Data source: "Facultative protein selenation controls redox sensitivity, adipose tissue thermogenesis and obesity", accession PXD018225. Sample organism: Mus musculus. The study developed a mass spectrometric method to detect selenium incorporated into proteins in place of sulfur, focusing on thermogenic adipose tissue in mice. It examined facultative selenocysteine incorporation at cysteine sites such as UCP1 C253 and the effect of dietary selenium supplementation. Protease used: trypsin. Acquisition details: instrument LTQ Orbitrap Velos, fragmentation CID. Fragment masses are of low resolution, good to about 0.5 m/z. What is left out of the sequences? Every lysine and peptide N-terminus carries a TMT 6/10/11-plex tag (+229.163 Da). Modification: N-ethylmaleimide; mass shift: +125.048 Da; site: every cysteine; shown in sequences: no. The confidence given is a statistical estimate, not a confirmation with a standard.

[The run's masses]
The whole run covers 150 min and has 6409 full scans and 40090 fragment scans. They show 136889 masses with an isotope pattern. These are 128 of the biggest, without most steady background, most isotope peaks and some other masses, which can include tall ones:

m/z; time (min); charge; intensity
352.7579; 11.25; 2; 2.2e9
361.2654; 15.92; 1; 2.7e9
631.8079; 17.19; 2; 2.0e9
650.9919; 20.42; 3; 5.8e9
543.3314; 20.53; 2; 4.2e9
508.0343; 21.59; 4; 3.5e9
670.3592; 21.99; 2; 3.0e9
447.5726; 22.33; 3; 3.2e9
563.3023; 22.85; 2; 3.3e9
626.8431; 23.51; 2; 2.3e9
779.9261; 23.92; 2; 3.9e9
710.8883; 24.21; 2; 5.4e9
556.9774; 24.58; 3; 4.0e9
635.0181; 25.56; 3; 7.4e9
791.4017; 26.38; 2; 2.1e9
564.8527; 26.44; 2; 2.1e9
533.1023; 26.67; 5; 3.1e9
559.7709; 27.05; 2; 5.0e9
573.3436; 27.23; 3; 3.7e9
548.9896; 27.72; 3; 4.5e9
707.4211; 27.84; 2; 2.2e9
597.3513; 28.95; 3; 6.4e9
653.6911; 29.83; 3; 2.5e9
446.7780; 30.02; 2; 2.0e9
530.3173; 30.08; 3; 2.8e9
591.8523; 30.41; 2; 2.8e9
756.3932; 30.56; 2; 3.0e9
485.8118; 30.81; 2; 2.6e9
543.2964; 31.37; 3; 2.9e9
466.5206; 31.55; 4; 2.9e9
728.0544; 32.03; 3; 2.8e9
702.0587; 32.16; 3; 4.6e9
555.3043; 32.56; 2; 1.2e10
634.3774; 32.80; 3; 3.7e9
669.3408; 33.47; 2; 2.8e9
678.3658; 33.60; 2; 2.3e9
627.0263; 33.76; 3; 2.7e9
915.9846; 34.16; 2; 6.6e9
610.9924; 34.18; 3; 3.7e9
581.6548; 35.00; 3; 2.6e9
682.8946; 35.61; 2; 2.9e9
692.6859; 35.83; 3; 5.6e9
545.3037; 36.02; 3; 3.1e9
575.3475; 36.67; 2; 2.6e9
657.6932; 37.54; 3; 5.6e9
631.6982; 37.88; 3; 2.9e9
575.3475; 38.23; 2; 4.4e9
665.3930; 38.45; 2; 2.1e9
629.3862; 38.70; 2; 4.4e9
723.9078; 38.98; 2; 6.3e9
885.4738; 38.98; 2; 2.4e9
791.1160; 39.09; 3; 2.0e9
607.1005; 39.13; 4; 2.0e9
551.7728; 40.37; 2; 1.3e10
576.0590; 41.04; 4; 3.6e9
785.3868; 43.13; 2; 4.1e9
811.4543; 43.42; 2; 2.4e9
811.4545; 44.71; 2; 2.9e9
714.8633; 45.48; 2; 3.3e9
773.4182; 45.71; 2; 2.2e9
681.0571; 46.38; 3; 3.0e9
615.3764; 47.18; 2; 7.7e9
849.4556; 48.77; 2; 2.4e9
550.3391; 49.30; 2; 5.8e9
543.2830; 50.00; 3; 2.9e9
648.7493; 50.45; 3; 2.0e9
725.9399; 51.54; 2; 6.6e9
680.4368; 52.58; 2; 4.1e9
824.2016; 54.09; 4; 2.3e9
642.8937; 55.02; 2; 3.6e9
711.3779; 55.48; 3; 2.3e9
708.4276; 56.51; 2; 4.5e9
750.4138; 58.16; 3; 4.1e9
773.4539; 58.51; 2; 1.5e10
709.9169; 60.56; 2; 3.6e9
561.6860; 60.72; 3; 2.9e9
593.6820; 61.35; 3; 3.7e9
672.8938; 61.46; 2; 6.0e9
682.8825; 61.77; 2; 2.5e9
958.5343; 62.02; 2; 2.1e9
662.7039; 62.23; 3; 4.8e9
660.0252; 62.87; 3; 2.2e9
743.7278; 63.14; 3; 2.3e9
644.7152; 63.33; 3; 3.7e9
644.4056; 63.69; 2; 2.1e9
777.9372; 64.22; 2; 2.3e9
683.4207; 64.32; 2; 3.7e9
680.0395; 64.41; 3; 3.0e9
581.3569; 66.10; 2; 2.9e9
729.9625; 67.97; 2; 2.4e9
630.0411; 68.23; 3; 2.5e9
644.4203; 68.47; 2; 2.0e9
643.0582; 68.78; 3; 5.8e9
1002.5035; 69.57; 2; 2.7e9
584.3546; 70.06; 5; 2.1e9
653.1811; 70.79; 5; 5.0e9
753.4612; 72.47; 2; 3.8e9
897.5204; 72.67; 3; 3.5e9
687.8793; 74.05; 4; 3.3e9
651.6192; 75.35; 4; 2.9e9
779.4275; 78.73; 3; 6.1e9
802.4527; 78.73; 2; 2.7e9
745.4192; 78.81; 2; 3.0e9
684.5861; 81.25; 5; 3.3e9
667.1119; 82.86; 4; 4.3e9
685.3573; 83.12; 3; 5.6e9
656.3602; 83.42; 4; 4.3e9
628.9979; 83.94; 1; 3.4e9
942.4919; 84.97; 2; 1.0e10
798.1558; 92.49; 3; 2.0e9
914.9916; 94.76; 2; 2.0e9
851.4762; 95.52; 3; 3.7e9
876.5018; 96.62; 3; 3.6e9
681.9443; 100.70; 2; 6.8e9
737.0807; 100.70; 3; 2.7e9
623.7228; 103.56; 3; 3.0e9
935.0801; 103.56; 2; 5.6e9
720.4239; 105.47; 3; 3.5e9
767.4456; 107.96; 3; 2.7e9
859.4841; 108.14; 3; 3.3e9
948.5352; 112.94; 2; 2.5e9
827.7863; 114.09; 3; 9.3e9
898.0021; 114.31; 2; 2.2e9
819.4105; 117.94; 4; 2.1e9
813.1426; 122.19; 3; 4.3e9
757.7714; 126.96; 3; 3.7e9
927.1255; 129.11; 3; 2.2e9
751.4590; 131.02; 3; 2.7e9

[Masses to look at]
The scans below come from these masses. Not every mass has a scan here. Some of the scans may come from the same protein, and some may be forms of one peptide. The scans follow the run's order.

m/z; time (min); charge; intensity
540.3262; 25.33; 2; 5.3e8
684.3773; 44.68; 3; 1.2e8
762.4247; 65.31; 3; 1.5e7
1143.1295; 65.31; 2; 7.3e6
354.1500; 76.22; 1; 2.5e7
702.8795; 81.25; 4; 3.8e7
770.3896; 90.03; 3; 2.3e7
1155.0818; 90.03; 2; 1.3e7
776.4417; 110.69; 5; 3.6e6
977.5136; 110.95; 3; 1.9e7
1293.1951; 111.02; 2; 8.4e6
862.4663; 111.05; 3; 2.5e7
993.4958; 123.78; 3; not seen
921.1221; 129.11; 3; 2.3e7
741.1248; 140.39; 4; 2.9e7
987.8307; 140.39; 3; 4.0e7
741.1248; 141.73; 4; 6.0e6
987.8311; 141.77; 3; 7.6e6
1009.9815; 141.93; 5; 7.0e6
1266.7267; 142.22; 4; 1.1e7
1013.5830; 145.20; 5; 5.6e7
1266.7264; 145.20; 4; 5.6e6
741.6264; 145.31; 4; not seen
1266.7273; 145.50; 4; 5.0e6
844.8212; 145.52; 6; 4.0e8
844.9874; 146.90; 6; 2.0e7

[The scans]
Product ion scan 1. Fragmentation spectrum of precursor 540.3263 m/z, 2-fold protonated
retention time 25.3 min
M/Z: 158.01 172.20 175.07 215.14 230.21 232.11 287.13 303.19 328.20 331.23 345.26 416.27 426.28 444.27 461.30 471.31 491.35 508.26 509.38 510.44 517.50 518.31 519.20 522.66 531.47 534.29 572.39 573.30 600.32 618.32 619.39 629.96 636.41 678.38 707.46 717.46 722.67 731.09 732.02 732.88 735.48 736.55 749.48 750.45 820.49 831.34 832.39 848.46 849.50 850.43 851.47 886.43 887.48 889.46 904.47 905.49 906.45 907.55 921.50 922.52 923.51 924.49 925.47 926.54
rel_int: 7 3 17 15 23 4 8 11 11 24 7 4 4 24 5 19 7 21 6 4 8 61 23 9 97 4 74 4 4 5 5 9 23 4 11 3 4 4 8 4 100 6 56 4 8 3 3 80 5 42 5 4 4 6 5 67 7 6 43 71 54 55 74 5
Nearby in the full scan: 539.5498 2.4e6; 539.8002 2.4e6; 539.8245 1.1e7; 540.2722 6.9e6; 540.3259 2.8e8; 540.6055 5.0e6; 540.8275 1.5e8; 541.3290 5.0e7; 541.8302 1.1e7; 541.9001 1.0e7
Peptide call: TLQYLGR [firm]
Protein: Small ribosomal subunit protein mS25 (Mrps25, Q9D125)
What each peak is: y1-NH3 at 158.01, y1 at 175.07, y2-NH3 at 215.14, y2 at 232.11, a1 at 303.19, y3-NH3 at 328.20, b1 at 331.23, y3 at 345.26, a2 at 416.27, b2-H2O at 426.28, b2 at 444.27, y4-NH3 at 491.35, y4 at 508.26, y4 isotope at 509.38, precursor-H2O 2+ at 531.47, b3 at 572.39, b3 isotope at 573.30, y5-H2O at 618.32, y5 at 636.41, a4 at 707.46, b4-H2O at 717.46, b4 at 735.48, b4 isotope at 736.55, y6 at 749.48, y6 isotope at 750.45, a5 at 820.49, b5 at 848.46, b5 isotope at 849.50, b6-H2O at 887.48, b6 at 905.49, b6 isotope at 906.45

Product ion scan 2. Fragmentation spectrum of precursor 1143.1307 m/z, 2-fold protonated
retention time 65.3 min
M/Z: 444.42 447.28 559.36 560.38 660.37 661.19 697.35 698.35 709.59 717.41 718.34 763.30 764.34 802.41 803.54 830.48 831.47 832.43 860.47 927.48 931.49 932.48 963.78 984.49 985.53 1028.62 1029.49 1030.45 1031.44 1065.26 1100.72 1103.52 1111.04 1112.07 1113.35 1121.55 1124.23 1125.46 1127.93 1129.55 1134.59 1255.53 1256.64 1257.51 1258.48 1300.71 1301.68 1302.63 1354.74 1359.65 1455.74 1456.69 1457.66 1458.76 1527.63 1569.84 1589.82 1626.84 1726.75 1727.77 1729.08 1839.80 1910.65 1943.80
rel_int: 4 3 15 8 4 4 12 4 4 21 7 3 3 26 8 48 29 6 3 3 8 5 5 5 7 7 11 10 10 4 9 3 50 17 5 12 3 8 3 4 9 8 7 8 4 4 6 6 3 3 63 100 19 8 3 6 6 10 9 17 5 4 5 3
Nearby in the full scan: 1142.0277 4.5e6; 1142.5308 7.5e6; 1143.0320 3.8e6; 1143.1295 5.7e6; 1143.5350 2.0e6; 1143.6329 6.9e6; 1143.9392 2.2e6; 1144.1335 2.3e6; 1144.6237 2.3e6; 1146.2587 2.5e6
Peptide call: LTDTGLPGPTTAAYSYAK [firm]
Protein: CTTNBP2 N-terminal-like protein (Cttnbp2nl, Q99LJ0)
What each peak is: b2 at 444.42, y2 at 447.28, b3 at 559.36, b4 at 660.37, y4 at 697.35, y4 isotope at 698.35, b5 at 717.41, b5 isotope at 718.34, a6 at 802.41, b6 at 830.48, b6 isotope at 831.47, y5 at 860.47, b7 at 927.48, y6 at 931.49, y6 isotope at 932.48, y7-NH3 at 985.53, y8 at 1103.52, y10 at 1301.68, b12 at 1354.74, y12 at 1455.74, y15 at 1726.75

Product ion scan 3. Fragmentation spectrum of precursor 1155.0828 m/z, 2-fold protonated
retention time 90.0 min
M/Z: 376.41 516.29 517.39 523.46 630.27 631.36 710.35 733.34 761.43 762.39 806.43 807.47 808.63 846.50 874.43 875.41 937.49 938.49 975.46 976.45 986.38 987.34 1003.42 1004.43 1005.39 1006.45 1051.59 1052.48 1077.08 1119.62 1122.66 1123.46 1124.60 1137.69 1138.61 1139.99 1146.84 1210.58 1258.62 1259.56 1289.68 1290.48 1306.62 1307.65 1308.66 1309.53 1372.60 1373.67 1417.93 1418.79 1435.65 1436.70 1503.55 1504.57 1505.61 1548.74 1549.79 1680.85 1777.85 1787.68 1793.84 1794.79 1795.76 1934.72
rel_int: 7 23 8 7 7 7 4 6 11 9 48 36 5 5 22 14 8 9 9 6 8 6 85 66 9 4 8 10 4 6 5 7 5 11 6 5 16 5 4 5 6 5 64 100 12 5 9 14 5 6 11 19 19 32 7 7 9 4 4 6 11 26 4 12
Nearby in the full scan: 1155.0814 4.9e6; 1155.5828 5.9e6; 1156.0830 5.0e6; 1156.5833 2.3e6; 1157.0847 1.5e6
Peptide call: NGDNMLEPSANMPWFK [firm]
Protein: Elongation factor 1-alpha 1 (Eef1a1, P10126)
What each peak is: y1 at 376.41, b3 at 516.29, b3 isotope at 517.39, y2 at 523.46, b4 at 630.27, a5 at 733.34, b5 at 761.43, y4 at 806.43, a6 at 846.50, b6 at 874.43, b6 isotope at 875.41, y5 at 937.49, a7 at 975.46, b7-NH3 at 986.38, b7-NH3 isotope at 987.34, b7 at 1003.42, b7 isotope at 1004.43, y6 at 1051.59, y7 at 1122.66, precursor-NH3 2+ at 1146.84, b10 at 1258.62, y9-NH3 at 1289.68, y9-NH3 isotope at 1290.48, y9 at 1306.62, b11 at 1372.60, y10-NH3 at 1418.79, y10 at 1435.65, b12 at 1503.55, y11 at 1548.74, y13 at 1793.84

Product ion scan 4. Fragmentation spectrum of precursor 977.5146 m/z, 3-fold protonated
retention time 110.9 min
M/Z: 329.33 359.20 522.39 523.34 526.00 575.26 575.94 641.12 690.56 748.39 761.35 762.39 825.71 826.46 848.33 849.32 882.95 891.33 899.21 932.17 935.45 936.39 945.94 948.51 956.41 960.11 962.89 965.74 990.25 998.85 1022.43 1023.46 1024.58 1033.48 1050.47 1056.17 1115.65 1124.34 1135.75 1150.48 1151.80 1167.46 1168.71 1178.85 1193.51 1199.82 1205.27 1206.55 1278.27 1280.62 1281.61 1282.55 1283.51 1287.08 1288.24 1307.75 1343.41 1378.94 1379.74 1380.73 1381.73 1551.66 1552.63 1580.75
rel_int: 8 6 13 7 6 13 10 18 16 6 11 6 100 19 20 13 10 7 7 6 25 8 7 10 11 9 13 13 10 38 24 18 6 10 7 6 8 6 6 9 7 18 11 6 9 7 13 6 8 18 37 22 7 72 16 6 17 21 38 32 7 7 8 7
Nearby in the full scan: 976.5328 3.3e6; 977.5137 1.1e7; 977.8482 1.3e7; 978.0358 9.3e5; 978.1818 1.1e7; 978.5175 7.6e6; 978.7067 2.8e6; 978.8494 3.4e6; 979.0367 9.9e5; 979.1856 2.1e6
Peptide call: VPPETIDSVIVGNVMQSSSD(-18.01)AAYLAR [tentative]; alternatively VPPETIDSVIVGNVMQSSS(-18.01)DAAYLAR [speculative]; alternatively VPPETIDSVIVGNVMQSS(-18.01)SDAAYLAR [speculative]
These differ only in where the modification sits.
Protein: 3-ketoacyl-CoA thiolase, mitochondrial (Acaa2, Q8BWT1)
What each peak is (top candidate): b1 at 329.33, y3 at 359.20, y4 at 522.39, y5-H2O at 575.26, y11 2+ at 575.94, b10 2+ or y12 2+ at 641.12, b11 2+ or y13 2+ at 690.56, y7 at 761.35, y7 isotope at 762.39, b14 2+ or y16 2+ at 825.71, y8 at 848.33, y8 isotope at 849.32, y18 2+ at 932.17, y9 at 935.45, y9 isotope at 936.39, b16-H2O 2+ at 945.94, b17 2+ at 998.85, y10 at 1022.43, y10 isotope at 1023.46, b8-H2O at 1050.47, y11 at 1150.48, b9 at 1167.46, b22 2+ at 1205.27, b10 at 1280.62, y12 at 1281.61, y12 isotope at 1282.55, b23 2+ at 1287.08, b24 2+ at 1343.41, b25 2+ at 1378.94, b11 at 1379.74, y15 at 1551.66, y15 isotope at 1552.63

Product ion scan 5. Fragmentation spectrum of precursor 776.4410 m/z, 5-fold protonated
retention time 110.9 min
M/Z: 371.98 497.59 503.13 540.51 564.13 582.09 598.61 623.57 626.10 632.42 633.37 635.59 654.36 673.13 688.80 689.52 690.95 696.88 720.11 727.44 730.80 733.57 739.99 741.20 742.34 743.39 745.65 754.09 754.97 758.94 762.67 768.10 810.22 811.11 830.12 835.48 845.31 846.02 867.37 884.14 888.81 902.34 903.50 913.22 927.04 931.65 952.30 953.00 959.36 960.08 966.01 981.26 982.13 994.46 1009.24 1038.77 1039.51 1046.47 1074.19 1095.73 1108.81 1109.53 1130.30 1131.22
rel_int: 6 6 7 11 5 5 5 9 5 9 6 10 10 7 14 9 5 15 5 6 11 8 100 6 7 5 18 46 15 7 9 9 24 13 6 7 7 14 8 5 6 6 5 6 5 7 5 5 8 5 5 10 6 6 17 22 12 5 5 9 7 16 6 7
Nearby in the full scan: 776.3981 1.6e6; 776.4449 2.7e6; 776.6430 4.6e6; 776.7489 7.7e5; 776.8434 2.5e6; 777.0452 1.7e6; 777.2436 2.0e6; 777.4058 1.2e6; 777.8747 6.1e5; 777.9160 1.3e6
Peptide call: KDGSASGTTLLEALDCILPPTRPTDKPLR [firm]
Protein: Elongation factor 1-alpha 1 (Eef1a1, P10126)
What each peak is: b9 2+ at 632.42, b10 2+ at 688.80, y16 3+ at 730.80, b11 2+ at 745.65, y11 2+ or y17 3+ at 754.09, b12 2+ at 810.22, b15 2+ or y23 3+ at 959.36, y14 2+ at 981.26, y15 2+ at 1038.77

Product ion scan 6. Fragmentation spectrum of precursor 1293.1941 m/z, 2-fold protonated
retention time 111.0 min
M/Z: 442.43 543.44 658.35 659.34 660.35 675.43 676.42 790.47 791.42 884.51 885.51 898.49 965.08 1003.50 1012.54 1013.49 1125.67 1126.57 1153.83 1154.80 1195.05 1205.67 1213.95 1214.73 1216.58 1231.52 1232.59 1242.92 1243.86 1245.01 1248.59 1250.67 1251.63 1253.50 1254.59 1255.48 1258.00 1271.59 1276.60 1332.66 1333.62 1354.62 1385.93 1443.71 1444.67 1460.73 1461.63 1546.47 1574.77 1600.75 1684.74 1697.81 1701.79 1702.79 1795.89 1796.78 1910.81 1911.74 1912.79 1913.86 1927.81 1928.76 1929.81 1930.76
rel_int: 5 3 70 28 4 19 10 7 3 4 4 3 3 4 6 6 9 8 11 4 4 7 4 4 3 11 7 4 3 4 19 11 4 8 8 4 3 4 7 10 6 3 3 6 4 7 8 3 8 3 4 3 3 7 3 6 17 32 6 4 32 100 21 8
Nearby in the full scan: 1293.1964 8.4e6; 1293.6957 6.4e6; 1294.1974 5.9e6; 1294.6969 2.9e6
Peptide call: VITDPEQLQTCNVDWLK [firm]
Protein: D-2-hydroxyglutarate dehydrogenase, mitochondrial (D2hgdh, Q8CIM3)
What each peak is: b2 at 442.43, b3 at 543.44, b4 at 658.35, b4 isotope at 659.34, y3 at 675.43, y3 isotope at 676.42, y4 at 790.47, y4 isotope at 791.42, b6 at 884.51, y6 at 1003.50, b7 at 1012.54, b8 at 1125.67, b8 isotope at 1126.57, y7 at 1231.52, y7 isotope at 1232.59, b9 at 1253.50, b9 isotope at 1254.59, y8 at 1332.66, y8 isotope at 1333.62, b10 at 1354.62, y9-NH3 at 1443.71, y9-NH3 isotope at 1444.67, y9 at 1460.73, y9 isotope at 1461.63, y11-NH3 at 1684.74, y11 at 1701.79, b13 at 1795.89, b14 at 1910.81, y13 at 1927.81

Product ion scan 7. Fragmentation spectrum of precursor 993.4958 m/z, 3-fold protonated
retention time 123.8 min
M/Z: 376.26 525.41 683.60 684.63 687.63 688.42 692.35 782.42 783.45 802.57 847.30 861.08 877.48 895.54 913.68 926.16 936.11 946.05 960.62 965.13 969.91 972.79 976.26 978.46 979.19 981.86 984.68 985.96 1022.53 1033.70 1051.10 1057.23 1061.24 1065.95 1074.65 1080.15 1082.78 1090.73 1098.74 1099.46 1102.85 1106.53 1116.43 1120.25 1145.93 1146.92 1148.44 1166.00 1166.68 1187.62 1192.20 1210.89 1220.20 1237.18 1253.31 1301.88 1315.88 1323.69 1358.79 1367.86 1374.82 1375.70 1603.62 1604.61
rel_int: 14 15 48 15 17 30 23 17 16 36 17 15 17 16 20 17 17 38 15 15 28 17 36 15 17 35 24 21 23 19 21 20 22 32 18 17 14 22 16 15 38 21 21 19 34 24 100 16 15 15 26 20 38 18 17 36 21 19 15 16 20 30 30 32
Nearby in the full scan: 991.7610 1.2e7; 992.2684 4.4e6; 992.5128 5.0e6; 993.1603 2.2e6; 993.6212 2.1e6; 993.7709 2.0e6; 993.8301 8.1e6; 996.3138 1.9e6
Peptide call: ECM(+15.99)CEVEGQVPCPGLVPLPK at M+1 [good]
Protein: Small ribosomal subunit protein mS25 (Mrps25, Q9D125)
What each peak is: y1 at 376.26, y8 2+ at 525.41, y4 at 683.60, y4 isotope at 684.63, y5 at 782.42, b10 2+ at 802.57, y6 at 895.54, b12 2+ at 965.13, b15 2+ at 1098.74, b16 2+ at 1148.44, b18 2+ at 1253.31, b19 2+ at 1301.88, y10 at 1374.82, b10 at 1603.62, b10 isotope at 1604.61

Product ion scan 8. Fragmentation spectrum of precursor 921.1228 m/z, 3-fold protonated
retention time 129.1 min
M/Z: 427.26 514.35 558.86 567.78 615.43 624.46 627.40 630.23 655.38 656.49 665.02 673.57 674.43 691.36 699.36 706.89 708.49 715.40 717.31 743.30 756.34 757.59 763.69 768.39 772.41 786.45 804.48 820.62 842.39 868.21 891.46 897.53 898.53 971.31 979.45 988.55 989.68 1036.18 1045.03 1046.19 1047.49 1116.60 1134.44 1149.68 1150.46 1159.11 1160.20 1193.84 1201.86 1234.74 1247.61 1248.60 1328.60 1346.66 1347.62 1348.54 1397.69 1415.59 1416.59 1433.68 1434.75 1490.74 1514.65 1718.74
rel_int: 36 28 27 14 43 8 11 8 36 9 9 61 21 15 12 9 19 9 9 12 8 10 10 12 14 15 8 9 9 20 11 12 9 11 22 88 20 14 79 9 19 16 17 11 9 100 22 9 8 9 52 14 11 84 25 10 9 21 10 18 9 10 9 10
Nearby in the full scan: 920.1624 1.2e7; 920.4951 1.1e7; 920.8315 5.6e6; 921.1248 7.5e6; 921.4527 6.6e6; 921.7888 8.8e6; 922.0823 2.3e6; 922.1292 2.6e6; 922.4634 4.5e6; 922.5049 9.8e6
Peptide call: not identified

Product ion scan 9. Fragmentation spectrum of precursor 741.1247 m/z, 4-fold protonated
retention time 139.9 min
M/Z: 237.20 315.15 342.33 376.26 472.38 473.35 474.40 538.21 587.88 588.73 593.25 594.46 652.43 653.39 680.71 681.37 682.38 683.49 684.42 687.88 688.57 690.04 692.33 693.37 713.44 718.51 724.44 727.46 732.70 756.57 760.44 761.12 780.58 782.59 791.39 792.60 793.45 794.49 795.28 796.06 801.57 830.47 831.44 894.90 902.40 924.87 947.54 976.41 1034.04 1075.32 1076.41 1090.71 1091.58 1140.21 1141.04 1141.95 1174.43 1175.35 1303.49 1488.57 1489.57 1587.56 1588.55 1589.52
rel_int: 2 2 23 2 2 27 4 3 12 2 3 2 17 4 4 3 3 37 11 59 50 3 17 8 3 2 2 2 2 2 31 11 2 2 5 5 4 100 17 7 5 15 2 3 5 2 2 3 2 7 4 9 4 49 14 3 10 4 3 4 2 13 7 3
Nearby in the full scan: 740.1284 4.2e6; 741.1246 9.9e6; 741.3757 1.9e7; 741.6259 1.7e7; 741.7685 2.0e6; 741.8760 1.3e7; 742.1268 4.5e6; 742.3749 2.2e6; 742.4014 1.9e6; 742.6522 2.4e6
Peptide call: ECMCEVEGQVPCPGLVPLPK [firm]
Protein: Small ribosomal subunit protein mS25 (Mrps25, Q9D125)
What each peak is: y4 2+ at 342.33, y1 at 376.26, y2 at 473.35, y2 isotope at 474.40, b6 2+ at 587.88, b7 2+ at 652.43, y4 at 683.49, y4 isotope at 684.42, y10 2+ at 687.88, y5 at 782.59, b10 2+ at 794.49, y12 2+ at 801.57, y13 2+ at 830.47, b14 2+ at 1034.04, b5 at 1075.32, b5 isotope at 1076.41, b15 2+ at 1090.71, b16 2+ at 1140.21, b6 at 1174.43, b6 isotope at 1175.35, b7 at 1303.49, b9 at 1488.57, b9 isotope at 1489.57, b10 at 1587.56, b10 isotope at 1588.55

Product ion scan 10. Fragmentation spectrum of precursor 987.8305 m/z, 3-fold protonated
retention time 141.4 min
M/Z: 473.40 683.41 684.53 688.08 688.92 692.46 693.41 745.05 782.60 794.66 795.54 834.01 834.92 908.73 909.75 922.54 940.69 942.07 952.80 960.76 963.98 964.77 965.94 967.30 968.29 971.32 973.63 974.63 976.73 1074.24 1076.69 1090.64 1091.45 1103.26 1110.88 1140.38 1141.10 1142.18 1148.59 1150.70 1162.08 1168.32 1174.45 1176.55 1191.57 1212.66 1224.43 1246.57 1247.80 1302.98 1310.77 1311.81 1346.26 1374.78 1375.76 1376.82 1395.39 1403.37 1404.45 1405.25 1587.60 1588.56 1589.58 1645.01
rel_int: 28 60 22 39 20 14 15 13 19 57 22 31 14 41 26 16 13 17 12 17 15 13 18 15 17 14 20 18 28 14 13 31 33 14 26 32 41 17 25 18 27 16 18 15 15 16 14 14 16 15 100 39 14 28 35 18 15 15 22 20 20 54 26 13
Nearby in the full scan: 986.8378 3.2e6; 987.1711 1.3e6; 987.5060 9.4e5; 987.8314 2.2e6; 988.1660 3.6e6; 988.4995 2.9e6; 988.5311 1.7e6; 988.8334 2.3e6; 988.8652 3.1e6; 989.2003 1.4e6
The same neutral mass as scan 9, in a different charge state, but 2 min later. The peaks in common include that scan's b10, b10 2+, b15 2+, b16 2+, y2, y4, y5 and y10 2+.
Peptide call: ECMCEVEGQVPCPGLVPLPK [good]
Protein: Small ribosomal subunit protein mS25 (Mrps25, Q9D125)
What each peak is: y2 at 473.40, y4 at 683.41, y4 isotope at 684.53, y10 2+ at 688.08, y5 at 782.60, b10 2+ at 794.66, b11-H2O 2+ at 834.01, y7 at 952.80, b15 2+ at 1090.64, b16 2+ at 1140.38, b6 at 1174.45, y10 at 1374.78, b10 at 1587.60

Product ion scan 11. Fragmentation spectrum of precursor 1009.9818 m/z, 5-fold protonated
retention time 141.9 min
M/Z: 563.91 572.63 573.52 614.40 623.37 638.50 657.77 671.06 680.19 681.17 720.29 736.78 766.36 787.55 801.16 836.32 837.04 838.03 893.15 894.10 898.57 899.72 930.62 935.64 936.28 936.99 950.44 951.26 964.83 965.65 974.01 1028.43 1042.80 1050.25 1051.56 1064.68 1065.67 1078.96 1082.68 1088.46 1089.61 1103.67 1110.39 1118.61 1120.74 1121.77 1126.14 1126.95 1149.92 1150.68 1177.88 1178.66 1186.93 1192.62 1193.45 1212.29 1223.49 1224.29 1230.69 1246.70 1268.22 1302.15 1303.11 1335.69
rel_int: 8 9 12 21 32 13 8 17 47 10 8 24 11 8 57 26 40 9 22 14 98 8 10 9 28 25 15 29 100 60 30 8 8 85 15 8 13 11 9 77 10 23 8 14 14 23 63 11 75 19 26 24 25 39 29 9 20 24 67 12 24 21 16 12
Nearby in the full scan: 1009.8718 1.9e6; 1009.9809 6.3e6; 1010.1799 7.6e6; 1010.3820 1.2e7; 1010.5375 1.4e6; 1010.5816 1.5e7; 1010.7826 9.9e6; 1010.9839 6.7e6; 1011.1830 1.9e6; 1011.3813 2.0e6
Peptide call: KD(-18.01)GSASGTTLLEALDCILPPTRPTDKPLRLPLQDVYK [speculative]; alternatively KDGS(-18.01)ASGTTLLEALDCILPPTRPTDKPLRLPLQDVYK [speculative]; alternatively KDGSAS(-18.01)GTTLLEALDCILPPTRPTDKPLRLPLQDVYK [speculative]; alternatively KDGSASGT(-18.01)TLLEALDCILPPTRPTDKPLRLPLQDVYK [speculative]
These differ only in where the modification sits.
Protein: Elongation factor 1-alpha 1 (Eef1a1, P10126), if the peptide is right
What each peak is (top candidate): b9 2+ at 623.37, y3 at 638.50, b10 2+ at 680.19, b12 2+ at 801.16, b14 2+ at 893.15, y19 3+ at 898.57, y12 2+ at 964.83, y21 3+ at 974.01, b16 2+ at 1064.68, b18 2+ at 1177.88, y26 3+ at 1192.62

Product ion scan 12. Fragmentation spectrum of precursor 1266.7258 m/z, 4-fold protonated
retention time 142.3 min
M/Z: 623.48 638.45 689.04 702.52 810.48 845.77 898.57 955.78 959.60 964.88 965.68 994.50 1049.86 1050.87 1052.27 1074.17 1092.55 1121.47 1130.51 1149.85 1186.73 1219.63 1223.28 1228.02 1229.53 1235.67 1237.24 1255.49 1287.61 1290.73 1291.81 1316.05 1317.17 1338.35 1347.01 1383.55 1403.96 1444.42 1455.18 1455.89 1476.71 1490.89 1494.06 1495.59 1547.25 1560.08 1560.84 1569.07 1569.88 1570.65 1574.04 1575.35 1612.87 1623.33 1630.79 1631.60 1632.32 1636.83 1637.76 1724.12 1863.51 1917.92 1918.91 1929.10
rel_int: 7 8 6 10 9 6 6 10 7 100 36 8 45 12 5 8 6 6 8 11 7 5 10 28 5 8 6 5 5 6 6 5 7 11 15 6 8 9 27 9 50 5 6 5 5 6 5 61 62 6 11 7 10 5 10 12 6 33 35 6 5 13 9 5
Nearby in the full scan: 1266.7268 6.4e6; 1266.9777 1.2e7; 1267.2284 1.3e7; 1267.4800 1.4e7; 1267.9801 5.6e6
Compared with scan 5, this peptide measures about 1185.71 Da heavier. Shared peaks include scan 5's b10 2+. Shifted by that mass, divided by the ion's charge: scan 5's y14 2+ to 1574.04 (y22 2+ here), y15 2+ to 1631.60 (y23 2+ here).
Peptide call: KDGSASGTTLLEALDCILPPTRPTDKPLRLPLQDVYK [good]
Protein: Elongation factor 1-alpha 1 (Eef1a1, P10126)
What each peak is: y3 at 638.45, b10 2+ at 689.04, b2 at 702.52, b13 2+ at 845.77, b15 2+ at 959.60, y12 2+ at 964.88, y6 at 994.50, y22 3+ at 1049.86, y19 2+ at 1347.01, y35 3+ at 1455.18, y10-H2O at 1455.89, b25 2+ at 1569.07, y22 2+ at 1574.04, y23 2+ at 1631.60, b15 at 1917.92, b15 isotope at 1918.91

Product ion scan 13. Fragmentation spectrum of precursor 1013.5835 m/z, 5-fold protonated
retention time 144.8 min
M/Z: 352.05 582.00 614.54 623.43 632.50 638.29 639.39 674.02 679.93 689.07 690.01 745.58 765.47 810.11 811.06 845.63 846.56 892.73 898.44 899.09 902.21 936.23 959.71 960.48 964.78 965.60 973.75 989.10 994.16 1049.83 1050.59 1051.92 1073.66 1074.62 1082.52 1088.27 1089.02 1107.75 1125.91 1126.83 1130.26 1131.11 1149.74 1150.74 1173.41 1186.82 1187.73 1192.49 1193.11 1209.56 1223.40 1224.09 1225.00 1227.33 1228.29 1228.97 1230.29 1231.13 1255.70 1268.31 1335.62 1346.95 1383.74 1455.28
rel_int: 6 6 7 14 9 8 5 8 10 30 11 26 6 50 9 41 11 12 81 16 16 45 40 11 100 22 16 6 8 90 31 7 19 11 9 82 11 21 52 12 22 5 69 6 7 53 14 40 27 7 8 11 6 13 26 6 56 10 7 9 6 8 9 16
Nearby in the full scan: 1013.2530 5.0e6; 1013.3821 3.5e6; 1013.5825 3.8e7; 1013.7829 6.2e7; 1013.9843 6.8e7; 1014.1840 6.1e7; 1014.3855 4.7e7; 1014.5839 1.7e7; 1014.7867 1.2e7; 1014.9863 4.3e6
Same neutral mass as scan 12, in a different charge state, but 3 min later. Recurring here: scan 12's b10 2+, b13 2+, b15 2+, y3, y12 2+, y19 2+ and y22 3+.
Peptide call: KDGSASGTTLLEALDCILPPTRPTDKPLRLPLQDVYK [good]
Protein: Elongation factor 1-alpha 1 (Eef1a1, P10126)
What each peak is: b2 2+ at 352.05, b8 2+ at 582.00, b9 2+ at 632.50, y3 at 638.29, b10 2+ at 689.07, b11 2+ at 745.58, b12 2+ at 810.11, b13 2+ at 845.63, y19 3+ at 898.44, b14 2+ at 902.21, y20 3+ at 936.23, b15 2+ at 959.71, y12 2+ at 964.78, y21 3+ at 973.75, y22 3+ at 1049.83, b16 2+ or y7-H2O at 1073.66, y23 3+ at 1088.27, y24 3+ at 1125.91, b17 2+ at 1130.26, y25 3+ at 1149.74, b18 2+ at 1186.82, y26 3+ at 1192.49, y27 3+ at 1230.29, y19 2+ at 1346.95

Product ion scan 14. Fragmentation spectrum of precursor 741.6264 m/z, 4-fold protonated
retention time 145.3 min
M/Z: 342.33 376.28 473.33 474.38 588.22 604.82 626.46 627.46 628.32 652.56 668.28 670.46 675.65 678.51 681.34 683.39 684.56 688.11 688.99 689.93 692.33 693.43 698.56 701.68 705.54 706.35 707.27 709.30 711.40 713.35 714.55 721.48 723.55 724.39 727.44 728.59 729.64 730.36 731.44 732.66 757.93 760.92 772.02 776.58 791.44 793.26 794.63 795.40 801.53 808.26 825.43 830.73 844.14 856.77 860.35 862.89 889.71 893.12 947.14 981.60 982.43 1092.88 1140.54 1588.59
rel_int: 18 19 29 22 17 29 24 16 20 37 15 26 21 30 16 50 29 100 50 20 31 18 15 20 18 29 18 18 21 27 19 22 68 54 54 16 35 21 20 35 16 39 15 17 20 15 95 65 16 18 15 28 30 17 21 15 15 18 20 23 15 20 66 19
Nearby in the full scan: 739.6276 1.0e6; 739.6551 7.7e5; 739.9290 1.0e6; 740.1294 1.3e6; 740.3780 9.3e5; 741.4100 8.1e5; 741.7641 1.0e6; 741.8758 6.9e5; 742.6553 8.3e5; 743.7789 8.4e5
Peptide call: ECMCEVEGQVPCPGLVPLPK at M+2 [fair]
Protein: Small ribosomal subunit protein mS25 (Mrps25, Q9D125), if the peptide is right
What each peak is: y4 2+ at 342.33, y1 at 376.28, y2 at 473.33, b7 2+ at 652.56, y4 at 683.39, y4 isotope at 684.56, y10 2+ at 688.11, b10 2+ at 794.63, y12 2+ at 801.53

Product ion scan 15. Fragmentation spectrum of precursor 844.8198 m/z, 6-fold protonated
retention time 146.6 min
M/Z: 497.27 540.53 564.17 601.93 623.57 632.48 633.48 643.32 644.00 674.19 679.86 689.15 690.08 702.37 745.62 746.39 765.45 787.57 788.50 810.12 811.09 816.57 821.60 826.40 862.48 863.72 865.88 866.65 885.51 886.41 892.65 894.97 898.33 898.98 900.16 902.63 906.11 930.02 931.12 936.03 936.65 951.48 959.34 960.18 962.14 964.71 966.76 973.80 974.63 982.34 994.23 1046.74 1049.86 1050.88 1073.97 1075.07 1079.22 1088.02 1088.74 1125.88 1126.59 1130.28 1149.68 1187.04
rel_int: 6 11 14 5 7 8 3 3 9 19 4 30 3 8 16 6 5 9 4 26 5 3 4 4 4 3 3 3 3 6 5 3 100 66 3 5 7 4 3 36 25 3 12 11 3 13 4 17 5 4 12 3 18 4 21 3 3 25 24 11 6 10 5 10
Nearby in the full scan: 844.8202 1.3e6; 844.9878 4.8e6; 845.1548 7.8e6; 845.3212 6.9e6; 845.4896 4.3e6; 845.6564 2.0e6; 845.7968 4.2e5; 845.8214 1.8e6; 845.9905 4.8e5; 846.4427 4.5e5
The same neutral mass as scan 12, at another charge, but 4 min later. Shared peaks include that scan's b2, b10 2+, y12 2+ and y22 3+.
Peptide call: KDGSASGTTLLEALDCILPPTRPTDKPLRLPLQDVYK [good]
Protein: Elongation factor 1-alpha 1 (Eef1a1, P10126)
What each peak is: b10 2+ at 689.15, b2 at 702.37, b11 2+ at 745.62, b12 2+ at 810.12, y19 3+ at 898.33, y20 3+ at 936.03, y12 2+ at 964.71, y21 3+ at 973.80, y22 3+ at 1049.86, y23 3+ at 1088.02, y24 3+ at 1125.88, b17 2+ at 1130.28

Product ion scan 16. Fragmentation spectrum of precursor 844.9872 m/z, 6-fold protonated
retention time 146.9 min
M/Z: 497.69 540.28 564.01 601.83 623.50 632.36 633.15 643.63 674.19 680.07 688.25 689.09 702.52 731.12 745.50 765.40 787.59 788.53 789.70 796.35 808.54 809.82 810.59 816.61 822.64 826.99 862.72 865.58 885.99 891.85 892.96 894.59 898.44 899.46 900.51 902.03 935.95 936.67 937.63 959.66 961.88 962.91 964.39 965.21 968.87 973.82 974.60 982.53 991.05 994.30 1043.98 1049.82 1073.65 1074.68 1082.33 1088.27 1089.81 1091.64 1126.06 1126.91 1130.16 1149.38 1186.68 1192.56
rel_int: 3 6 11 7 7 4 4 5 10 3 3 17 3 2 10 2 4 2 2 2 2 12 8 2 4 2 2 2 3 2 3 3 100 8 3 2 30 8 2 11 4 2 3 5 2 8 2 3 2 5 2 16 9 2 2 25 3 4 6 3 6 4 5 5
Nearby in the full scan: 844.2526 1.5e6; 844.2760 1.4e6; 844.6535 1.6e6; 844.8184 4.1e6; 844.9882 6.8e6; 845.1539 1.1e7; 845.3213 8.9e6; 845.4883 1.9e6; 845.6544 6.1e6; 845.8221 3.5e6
Peptide call: KDGSASGTTLLEALDCILPPTRPTDKPLRLPLQDVYK at M+1 [good]
Protein: Elongation factor 1-alpha 1 (Eef1a1, P10126)
What each peak is: b10 2+ at 689.09, b2 at 702.52, b11 2+ at 745.50, b12 2+ at 809.82, y19 3+ at 898.44, y20 3+ or b22-H2O 3+ at 935.95, b15 2+ at 959.66, y22 3+ at 1049.82, b16 2+ or y7-H2O at 1073.65, y23 3+ at 1088.27, y7 at 1091.64

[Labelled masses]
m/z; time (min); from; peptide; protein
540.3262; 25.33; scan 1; TLQYLGR; Mrps25
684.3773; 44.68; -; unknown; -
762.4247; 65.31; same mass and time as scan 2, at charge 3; LTDTGLPGPTTAAYSYAK; Cttnbp2nl
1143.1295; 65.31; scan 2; LTDTGLPGPTTAAYSYAK; Cttnbp2nl
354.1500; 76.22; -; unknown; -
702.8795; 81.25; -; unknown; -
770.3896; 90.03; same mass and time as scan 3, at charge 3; NGDNMLEPSANMPWFK; Eef1a1
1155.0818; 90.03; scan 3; NGDNMLEPSANMPWFK; Eef1a1
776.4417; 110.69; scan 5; KDGSASGTTLLEALDCILPPTRPTDKPLR; Eef1a1
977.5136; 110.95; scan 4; VPPETIDSVIVGNVMQSSSD(-18.01)AAYLAR (site uncertain); Acaa2
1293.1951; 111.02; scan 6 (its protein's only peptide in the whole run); VITDPEQLQTCNVDWLK; D2hgdh (rests on one peptide)
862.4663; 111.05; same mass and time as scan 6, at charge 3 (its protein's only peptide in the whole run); VITDPEQLQTCNVDWLK; D2hgdh (rests on one peptide)
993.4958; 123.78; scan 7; ECM(+15.99)CEVEGQVPCPGLVPLPK at M+1; Mrps25
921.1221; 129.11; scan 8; unknown; -
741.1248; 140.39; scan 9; ECMCEVEGQVPCPGLVPLPK; Mrps25
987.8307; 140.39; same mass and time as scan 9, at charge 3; ECMCEVEGQVPCPGLVPLPK; Mrps25
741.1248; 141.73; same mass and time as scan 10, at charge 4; ECMCEVEGQVPCPGLVPLPK; Mrps25
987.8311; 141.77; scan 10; ECMCEVEGQVPCPGLVPLPK; Mrps25
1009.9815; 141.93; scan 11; KD(-18.01)GSASGTTLLEALDCILPPTRPTDKPLRLPLQDVYK (only a guess); Eef1a1, if the peptide is right
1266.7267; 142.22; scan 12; KDGSASGTTLLEALDCILPPTRPTDKPLRLPLQDVYK; Eef1a1
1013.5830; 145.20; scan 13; KDGSASGTTLLEALDCILPPTRPTDKPLRLPLQDVYK; Eef1a1
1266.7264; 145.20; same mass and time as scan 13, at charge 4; KDGSASGTTLLEALDCILPPTRPTDKPLRLPLQDVYK; Eef1a1
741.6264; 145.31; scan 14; ECMCEVEGQVPCPGLVPLPK at M+2 (uncertain); Mrps25, if the peptide is right
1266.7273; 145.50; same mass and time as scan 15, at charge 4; KDGSASGTTLLEALDCILPPTRPTDKPLRLPLQDVYK; Eef1a1
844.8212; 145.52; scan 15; KDGSASGTTLLEALDCILPPTRPTDKPLRLPLQDVYK; Eef1a1
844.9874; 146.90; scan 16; KDGSASGTTLLEALDCILPPTRPTDKPLRLPLQDVYK at M+1; Eef1a1

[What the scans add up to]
- Scans 1, 7, 9 and 10: 2 peptides of Small ribosomal subunit protein mS25 (Mrps25, Q9D125). These scans cover residues 12-18 and 138-157 of its 171 residues. Scan 14 may belong here too.
- Scans 3, 5, 12, 13, 15 and 16: 3 peptides of Elongation factor 1-alpha 1 (Eef1a1, P10126). These scans cover residues 197-212 and 219-255 of its 462 residues. Scan 11 may belong here too.